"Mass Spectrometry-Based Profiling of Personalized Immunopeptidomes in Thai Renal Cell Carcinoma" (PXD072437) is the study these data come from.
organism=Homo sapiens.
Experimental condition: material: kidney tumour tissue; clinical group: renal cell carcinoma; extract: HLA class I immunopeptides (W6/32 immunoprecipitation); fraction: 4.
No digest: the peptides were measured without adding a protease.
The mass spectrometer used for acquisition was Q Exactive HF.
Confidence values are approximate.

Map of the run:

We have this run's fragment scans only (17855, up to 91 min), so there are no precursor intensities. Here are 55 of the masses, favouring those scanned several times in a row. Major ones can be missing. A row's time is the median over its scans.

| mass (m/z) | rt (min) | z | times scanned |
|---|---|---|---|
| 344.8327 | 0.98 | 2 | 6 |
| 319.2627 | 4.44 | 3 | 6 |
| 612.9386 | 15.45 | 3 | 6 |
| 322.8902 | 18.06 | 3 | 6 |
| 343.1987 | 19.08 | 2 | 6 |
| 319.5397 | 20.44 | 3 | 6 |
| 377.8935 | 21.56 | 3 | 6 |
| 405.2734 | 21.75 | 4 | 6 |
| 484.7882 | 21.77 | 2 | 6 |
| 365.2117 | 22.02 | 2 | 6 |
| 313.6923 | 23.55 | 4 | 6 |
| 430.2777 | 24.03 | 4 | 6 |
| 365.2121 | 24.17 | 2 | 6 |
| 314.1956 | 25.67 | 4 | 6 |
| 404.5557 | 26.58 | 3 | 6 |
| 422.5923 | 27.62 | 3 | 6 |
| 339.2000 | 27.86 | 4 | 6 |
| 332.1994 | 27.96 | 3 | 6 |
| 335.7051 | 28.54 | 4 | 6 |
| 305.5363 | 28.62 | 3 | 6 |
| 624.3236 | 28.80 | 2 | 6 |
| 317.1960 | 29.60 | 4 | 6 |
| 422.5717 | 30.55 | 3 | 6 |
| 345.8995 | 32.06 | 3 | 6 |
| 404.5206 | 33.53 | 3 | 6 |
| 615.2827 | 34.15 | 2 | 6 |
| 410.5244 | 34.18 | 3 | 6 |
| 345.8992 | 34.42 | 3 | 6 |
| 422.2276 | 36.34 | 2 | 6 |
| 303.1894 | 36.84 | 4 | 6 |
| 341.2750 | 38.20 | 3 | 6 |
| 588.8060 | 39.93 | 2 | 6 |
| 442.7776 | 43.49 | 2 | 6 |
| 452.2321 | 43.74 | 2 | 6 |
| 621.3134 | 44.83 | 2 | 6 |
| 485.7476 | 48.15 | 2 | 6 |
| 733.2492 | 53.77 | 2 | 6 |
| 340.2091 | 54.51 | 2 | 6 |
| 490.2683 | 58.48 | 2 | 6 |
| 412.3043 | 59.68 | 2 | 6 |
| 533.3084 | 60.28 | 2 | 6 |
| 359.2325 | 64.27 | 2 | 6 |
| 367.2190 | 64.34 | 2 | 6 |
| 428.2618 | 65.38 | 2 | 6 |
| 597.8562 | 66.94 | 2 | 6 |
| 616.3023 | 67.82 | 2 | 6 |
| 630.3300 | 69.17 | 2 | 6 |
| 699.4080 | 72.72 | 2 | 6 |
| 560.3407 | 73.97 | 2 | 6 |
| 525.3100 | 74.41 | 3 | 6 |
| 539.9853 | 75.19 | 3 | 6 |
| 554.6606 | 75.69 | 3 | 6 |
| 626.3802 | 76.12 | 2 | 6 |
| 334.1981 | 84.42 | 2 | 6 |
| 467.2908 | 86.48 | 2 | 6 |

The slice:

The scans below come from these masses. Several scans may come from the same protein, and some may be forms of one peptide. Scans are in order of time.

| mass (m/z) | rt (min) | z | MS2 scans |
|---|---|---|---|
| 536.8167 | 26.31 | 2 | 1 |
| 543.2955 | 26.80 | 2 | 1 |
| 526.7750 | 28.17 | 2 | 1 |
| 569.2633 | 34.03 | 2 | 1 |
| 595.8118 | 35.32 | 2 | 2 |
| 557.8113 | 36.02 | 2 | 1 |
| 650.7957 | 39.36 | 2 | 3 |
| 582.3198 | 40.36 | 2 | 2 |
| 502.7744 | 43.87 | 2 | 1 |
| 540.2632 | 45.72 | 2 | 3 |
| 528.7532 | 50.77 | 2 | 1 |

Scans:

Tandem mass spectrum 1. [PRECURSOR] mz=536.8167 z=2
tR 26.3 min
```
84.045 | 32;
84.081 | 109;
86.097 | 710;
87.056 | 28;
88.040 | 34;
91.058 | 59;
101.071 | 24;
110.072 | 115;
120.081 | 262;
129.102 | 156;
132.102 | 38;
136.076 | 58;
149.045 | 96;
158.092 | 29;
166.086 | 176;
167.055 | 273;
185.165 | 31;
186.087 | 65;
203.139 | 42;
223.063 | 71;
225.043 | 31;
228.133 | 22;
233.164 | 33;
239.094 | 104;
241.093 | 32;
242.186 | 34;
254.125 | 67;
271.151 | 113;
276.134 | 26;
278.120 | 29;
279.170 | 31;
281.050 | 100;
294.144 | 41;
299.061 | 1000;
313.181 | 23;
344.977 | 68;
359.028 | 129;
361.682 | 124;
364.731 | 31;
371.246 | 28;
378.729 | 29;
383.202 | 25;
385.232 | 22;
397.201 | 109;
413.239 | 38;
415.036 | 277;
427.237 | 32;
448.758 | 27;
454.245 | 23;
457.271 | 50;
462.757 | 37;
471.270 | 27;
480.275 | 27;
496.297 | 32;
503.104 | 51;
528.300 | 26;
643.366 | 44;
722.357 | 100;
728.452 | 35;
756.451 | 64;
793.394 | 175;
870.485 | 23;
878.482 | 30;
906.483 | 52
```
Best match: NRPKFLNAL
How sure: confident, 99%
Annotation:
ion	m/z
y1	132.102
y2	203.139
b2	271.151
b4	496.297
b5	643.366
b6	756.451
b6²⁺	378.729
b8²⁺	471.270
y4-NH3	413.239
b2-NH3	254.125
b5-H2O²⁺	313.181
b7-NH3²⁺	427.237
b8-NH3²⁺	462.757
a1	87.056
a6	728.452
precursor-NH3²⁺	528.300
Imm-K-NH3	84.081
Imm-L/I	86.097
Imm-F	120.081

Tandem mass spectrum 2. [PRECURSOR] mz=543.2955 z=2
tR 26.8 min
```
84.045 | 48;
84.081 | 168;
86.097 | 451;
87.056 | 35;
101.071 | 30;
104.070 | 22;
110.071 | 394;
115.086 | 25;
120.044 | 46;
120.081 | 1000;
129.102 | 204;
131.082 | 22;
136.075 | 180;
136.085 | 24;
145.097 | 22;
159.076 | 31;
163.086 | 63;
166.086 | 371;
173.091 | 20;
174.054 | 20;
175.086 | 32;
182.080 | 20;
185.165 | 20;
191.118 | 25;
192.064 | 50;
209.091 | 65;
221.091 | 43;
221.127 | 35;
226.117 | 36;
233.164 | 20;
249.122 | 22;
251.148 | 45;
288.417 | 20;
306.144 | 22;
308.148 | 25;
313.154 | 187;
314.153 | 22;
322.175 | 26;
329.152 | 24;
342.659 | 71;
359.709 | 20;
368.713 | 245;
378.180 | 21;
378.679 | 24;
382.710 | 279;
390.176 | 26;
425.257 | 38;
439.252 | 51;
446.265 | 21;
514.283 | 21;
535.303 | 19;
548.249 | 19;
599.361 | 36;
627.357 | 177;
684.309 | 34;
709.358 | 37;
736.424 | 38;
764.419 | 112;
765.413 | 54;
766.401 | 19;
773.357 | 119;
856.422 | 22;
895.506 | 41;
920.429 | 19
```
Best match: KTTQAPHRF
How sure: possible, 50%
Not ruled out: ALELSGQPVAT, unlikely, 10%
The fragments do not clearly separate these candidates.
Annotation (best match):
ion	m/z
y1	166.086
y2	322.175
y7	856.422
b6	627.357
b7	764.419
b7²⁺	382.710
b4-H2O²⁺	221.127
a6	599.361
a7	736.424
Imm-Q-NH3	84.045
Imm-K-NH3	84.081
Imm-Q	101.071
Imm-H	110.071
Imm-F	120.081
b7 isotope	765.413

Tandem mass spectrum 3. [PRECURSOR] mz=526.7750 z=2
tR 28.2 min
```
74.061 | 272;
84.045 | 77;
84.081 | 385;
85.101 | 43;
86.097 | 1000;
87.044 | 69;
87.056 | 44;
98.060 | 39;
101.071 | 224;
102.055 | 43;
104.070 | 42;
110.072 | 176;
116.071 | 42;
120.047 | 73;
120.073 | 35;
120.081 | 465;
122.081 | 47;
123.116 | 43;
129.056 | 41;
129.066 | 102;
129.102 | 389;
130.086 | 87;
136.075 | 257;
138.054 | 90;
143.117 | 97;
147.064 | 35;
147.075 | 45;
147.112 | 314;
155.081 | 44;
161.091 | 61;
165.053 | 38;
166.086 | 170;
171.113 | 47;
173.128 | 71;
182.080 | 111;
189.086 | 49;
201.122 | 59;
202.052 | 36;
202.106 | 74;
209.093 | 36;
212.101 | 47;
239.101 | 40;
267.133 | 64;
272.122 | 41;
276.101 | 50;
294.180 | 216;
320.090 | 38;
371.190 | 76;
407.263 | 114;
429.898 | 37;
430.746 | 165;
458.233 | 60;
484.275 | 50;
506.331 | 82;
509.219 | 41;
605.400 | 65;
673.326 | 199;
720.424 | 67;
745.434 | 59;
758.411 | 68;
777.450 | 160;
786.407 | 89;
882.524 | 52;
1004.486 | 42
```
Best match: GAM(+15.99)GDVVIFK
How sure: confident, 99%
Annotation:
ion	m/z
y1	147.112
y2	294.180
y3	407.263
y4	506.331
y5	605.400
y6	720.424
y7	777.450
b2	129.066
b3	276.101
y1-H2O	129.102
y1-NH3	130.086
b3-CH4SO	212.101
a2	101.071
internal GDV	272.122
internal M(+15.99)GD	320.090
internal GDVV	371.190
Imm-K-NH3	84.081
Imm-L/I	86.097
Imm-F	120.081

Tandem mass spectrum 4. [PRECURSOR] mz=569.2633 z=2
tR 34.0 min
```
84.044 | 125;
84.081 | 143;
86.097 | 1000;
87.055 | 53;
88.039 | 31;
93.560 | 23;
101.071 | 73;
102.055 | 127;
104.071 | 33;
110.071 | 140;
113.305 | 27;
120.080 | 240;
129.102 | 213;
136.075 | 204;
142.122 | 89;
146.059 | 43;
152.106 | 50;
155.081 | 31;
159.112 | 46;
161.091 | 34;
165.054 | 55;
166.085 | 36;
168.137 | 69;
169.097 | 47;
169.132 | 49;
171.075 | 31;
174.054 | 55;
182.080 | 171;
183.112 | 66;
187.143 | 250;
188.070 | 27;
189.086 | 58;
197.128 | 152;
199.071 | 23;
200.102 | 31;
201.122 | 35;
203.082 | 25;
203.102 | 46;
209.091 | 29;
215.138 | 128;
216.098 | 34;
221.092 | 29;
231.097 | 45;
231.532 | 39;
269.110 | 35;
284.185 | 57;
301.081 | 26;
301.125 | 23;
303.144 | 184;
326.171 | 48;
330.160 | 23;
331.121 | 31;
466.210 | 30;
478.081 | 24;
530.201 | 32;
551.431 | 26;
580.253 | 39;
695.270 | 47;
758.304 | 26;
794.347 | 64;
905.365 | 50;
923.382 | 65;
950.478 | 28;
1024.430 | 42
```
Best match: LTEVDNYHF
How sure: confident, 99%
Annotation:
ion	m/z
y1	166.085
y2	303.144
y3	466.210
y4	580.253
y5	695.270
y6	794.347
y7	923.382
y8	1024.430
b2	215.138
y7-H2O	905.365
b2-H2O	197.128
b3-H2O	326.171
a2	187.143
internal TE-CO	203.102
internal TE	231.097
internal YH	301.125
internal TEV	330.160
internal DNYH	530.201
Imm-E-H2O	84.044
Imm-L/I	86.097
Imm-N	87.055
Imm-D	88.039
Imm-E	102.055
Imm-H	110.071
Imm-F	120.080
Imm-Y	136.075

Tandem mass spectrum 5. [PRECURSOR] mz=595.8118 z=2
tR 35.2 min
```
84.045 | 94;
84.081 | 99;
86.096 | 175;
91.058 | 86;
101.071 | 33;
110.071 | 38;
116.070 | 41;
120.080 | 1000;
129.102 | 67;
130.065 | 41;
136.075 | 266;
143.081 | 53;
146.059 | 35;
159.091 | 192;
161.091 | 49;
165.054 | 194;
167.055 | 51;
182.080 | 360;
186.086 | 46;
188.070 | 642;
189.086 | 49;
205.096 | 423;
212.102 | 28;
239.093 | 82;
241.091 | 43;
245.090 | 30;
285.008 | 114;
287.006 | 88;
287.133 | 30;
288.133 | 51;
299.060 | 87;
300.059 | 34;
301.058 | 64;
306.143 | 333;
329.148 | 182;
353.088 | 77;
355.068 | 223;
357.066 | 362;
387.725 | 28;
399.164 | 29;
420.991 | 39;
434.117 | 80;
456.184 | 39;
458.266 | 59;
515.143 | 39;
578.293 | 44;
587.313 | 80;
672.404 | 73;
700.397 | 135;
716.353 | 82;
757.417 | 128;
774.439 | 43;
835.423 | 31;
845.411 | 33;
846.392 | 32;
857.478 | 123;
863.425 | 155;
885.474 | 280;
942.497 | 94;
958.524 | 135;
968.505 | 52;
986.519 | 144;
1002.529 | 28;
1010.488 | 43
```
Best match: STLRELGQTW
How sure: confident, 99%
Annotation:
ion	m/z
y1	205.096
y2	306.143
y8	1002.529
b2	189.086
b4	458.266
b5	587.313
b6	700.397
b7	757.417
b8	885.474
b9	986.519
y2-H2O	288.133
b9-H2O	968.505
a2	161.091
a6	672.404
a8	857.478
a9	958.524
internal GQT	287.133
Imm-E-H2O	84.045
Imm-L/I	86.096
Imm-Q	101.071
Imm-W	159.091

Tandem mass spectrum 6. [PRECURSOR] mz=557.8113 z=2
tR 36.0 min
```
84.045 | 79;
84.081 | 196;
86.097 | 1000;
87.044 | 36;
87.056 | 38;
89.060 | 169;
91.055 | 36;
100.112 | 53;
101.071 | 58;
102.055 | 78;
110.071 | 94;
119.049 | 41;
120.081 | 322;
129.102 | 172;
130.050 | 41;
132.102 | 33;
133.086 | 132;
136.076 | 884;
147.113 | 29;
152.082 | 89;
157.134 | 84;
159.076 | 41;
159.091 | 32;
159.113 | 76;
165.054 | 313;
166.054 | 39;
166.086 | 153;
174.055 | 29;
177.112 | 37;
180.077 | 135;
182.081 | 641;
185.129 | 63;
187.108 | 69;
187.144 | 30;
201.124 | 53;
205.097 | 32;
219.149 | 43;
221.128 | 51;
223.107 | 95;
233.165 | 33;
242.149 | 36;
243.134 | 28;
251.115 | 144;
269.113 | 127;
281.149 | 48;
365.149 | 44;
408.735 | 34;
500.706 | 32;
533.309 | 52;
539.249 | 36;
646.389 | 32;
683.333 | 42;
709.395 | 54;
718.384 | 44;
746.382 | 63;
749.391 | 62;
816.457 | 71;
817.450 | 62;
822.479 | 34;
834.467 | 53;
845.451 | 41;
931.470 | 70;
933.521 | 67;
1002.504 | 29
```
Best match: KLQYLTSVY
How sure: probable, 90%
Annotation:
ion	m/z
y1	182.081
y2	281.149
b4	533.309
b5	646.389
b7	834.467
b7-H2O	816.457
b7-NH3	817.450
b7-H2O²⁺	408.735
internal SV-CO	159.113
internal SV	187.108
internal LQ	242.149
Imm-Q-NH3	84.045
Imm-K-NH3	84.081
Imm-L/I	86.097
Imm-Q	101.071
Imm-Y	136.076

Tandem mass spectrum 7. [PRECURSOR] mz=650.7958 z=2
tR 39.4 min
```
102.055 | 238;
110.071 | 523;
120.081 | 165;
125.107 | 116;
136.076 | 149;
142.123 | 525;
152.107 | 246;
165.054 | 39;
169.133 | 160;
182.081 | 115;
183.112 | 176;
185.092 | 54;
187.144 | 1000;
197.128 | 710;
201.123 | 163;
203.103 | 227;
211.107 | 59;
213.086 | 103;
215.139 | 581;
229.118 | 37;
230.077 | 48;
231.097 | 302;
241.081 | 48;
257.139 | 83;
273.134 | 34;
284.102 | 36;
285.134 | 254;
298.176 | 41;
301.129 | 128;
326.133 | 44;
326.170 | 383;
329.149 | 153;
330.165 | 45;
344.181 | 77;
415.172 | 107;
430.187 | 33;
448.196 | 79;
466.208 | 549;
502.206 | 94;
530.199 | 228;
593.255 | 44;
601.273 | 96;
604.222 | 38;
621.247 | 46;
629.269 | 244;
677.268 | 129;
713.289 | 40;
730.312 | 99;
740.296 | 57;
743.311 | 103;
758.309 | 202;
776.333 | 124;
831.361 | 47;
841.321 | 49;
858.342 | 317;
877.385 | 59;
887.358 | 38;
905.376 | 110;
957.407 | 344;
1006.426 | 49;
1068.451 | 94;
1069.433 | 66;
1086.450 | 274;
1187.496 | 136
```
Against scan 4, this peptide measures about 163.07 Da heavier. Recurring here: that scan's b2. Moved by the same mass: scan 4's y1 to 329.149 (y2 here), y2 to 466.208 (y3 here), y3 to 629.269 (y4 here), y4 to 743.311 (y5 here), y5 to 858.342 (y6 here).
Best match: LTEVDNYHFY
How sure: confident, 99%
Annotation:
ion	m/z
y1	182.081
y2	329.149
y3	466.208
y4	629.269
y5	743.311
y6	858.342
y7	957.407
y8	1086.450
y9	1187.496
b2	215.139
b3	344.181
y3-H2O	448.196
y6-NH3	841.321
y8-NH3	1069.433
b2-H2O	197.128
b3-H2O	326.170
a2	187.144
internal EV-CO	201.123
internal TE-CO	203.103
internal EV-H2O	211.107
internal TE-H2O	213.086
internal EV	229.118
internal DN	230.077
internal TE	231.097
internal HF-CO	257.139
internal YH-CO	273.134
internal HF	285.134
internal YH	301.129
internal TEV	330.165
internal NYH	415.172
internal DNYH	530.199
Imm-E	102.055
Imm-H	110.071
Imm-F	120.081
Imm-Y	136.076

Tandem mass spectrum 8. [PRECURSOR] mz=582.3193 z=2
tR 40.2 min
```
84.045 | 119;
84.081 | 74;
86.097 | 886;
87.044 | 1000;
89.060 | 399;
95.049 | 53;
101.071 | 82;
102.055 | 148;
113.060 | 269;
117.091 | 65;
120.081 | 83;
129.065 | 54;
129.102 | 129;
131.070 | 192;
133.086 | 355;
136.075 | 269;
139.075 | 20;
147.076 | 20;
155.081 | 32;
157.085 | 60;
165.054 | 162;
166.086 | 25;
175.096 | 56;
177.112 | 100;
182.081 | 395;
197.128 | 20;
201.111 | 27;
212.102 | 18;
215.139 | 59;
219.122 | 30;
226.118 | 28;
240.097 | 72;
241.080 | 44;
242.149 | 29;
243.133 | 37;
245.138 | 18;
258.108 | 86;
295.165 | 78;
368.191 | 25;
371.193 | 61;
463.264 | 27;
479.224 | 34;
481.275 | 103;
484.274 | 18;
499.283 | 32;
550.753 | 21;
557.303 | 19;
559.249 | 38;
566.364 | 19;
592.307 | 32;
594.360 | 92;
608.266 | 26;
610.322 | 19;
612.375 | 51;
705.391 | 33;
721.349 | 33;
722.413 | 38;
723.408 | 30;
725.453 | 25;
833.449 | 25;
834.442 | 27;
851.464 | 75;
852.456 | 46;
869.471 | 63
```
Best match: EQKLLQELY
How sure: confident, 99%
Annotation:
ion	m/z
y1	182.081
y2	295.165
b2	258.108
b4	499.283
b5	612.375
b7	869.471
b2-H2O	240.097
b2-NH3	241.080
b3-H2O	368.191
b4-H2O	481.275
b5-H2O	594.360
b6-H2O	722.413
b6-NH3	723.408
b7-H2O	851.464
a1	102.055
internal LQE	371.193
internal LLQE	484.274
Imm-E-H2O	84.045
Imm-K-NH3	84.081
Imm-L/I	86.097
Imm-Q	101.071
Imm-Y	136.075
b7-H2O isotope	852.456

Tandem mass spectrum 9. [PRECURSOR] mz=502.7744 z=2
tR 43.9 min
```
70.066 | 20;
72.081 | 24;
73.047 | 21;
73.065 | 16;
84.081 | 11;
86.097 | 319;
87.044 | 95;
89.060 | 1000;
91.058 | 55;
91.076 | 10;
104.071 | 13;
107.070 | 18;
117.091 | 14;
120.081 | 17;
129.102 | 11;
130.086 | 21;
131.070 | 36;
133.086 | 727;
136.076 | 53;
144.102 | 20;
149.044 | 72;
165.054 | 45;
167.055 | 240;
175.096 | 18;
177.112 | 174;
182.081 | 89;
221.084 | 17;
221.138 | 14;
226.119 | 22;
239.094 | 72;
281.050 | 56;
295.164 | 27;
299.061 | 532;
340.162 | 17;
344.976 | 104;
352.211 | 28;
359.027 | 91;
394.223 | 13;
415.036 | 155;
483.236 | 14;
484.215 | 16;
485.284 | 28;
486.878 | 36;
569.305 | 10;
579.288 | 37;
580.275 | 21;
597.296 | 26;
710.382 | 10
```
Best match: PQNGSIILY
How sure: probable, 90%
Annotation:
ion	m/z
y1	182.081
y2	295.164
b2	226.119
b3	340.162
b5	484.215
b6	597.296
b7	710.382
b6-H2O	579.288
b6-NH3	580.275
a6	569.305
Imm-P	70.066
Imm-L/I	86.097
Imm-Y	136.076

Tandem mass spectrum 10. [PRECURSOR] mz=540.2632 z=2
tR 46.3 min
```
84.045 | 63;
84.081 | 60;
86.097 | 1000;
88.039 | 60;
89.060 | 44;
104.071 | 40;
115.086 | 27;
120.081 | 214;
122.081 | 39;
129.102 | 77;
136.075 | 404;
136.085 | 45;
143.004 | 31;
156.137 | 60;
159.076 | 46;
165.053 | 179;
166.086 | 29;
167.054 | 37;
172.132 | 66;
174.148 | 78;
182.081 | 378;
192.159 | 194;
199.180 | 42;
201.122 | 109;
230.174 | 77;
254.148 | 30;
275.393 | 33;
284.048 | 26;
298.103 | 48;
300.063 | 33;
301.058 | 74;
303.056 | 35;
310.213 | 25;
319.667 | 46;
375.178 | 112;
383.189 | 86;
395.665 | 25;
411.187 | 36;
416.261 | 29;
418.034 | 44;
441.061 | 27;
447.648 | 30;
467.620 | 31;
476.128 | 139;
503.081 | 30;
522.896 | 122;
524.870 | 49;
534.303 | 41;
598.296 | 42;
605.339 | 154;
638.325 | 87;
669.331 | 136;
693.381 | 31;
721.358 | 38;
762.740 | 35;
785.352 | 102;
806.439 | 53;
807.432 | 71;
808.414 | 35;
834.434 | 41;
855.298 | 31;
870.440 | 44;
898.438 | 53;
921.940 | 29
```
Best match: (-17.03)-QADIARM(+15.99)LY
How sure: confident, 99%
Annotation:
ion	m/z
y1	182.081
y4	598.296
y5	669.331
b3	298.103
b4	411.187
b6	638.325
b6²⁺	319.667
b7	785.352
b8	898.438
y4-CH4SO	534.303
y5-CH4SO	605.339
b7-CH4SO	721.358
b8-CH4SO	834.434
a1	84.045
a4	383.189
a8	870.440
internal ARM(+15.99)	375.178
Imm-L/I	86.097
Imm-D	88.039
Imm-Y	136.075

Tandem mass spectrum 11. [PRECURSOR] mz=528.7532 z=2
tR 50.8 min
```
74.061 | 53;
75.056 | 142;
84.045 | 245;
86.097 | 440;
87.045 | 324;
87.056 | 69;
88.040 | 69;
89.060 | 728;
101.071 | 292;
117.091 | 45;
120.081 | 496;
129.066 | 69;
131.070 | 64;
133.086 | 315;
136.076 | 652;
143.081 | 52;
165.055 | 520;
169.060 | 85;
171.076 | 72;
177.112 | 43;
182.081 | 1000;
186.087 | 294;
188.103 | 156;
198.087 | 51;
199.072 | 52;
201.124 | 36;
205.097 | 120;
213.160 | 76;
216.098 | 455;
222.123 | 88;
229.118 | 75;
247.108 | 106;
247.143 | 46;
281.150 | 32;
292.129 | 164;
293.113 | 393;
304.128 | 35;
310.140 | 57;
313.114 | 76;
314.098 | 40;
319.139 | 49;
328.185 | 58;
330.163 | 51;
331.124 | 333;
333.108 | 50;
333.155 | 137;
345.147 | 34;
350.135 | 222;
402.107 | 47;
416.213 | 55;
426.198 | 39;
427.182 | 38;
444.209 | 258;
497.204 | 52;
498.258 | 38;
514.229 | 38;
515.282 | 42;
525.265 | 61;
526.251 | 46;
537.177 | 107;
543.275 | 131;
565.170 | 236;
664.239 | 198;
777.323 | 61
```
Best match: NTDLVFGQY
How sure: confident, 98%
Annotation:
ion	m/z
y1	182.081
y2	310.140
y4	514.229
b2	216.098
b3	331.124
b4	444.209
b5	543.275
y2-H2O	292.129
y2-NH3	293.113
y3-NH3	350.135
y4-NH3	497.204
b2-H2O	198.087
b2-NH3	199.072
b3-H2O	313.114
b3-NH3	314.098
b4-H2O	426.198
b4-NH3	427.182
b5-H2O	525.265
b5-NH3	526.251
a1	87.056
a2	188.103
a4	416.213
a5	515.282
internal GQ	186.087
internal DL-CO	201.124
internal FG	205.097
internal LV	213.160
internal DL	229.118
internal VF	247.143
internal DLV	328.185
internal TDL	330.163
internal FGQ	333.155
Imm-T	74.061
Imm-Q-NH3	84.045
Imm-L/I	86.097
Imm-D	88.040
Imm-Q	101.071
Imm-F	120.081
Imm-Y	136.076

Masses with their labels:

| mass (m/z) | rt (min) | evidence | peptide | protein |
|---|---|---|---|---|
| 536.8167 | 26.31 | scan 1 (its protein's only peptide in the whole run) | NRPKFLNAL | HIBCH (rests on one peptide) |
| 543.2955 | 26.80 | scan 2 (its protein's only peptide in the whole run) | KTTQAPHRF (only a guess) | ABI3BP, if the peptide is right (rests on one peptide) |
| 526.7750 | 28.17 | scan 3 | GAM(+15.99)GDVVIFK | TASOR |
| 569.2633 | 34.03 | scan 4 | LTEVDNYHF | NFE2L2 |
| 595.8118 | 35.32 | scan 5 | STLRELGQTW | SYNE1 |
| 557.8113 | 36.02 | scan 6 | KLQYLTSVY | SYNE1 |
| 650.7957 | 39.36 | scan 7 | LTEVDNYHFY | NFE2L2 |
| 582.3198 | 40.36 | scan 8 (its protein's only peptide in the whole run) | EQKLLQELY | CNOT4 (rests on one peptide) |
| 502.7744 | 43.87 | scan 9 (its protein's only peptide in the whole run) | PQNGSIILY | CAMTA2 (rests on one peptide) |
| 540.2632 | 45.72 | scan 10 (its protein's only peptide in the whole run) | (-17.03)-QADIARM(+15.99)LY | ZMYND11 (rests on one peptide) |
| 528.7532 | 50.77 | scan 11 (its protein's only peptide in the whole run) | NTDLVFGQY | BCKDHA (rests on one peptide) |

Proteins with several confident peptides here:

- Scans 4 and 7: 2 peptides of Nuclear factor erythroid 2-related factor 2 (NFE2L2, Q16236). These scans cover residues 220-229 of its 605 residues.
- Scans 5 and 6: 2 peptides of Nesprin-1 (SYNE1, Q8NF91). These scans cover residues 5589-5597 and 7102-7111 of its 8797 residues.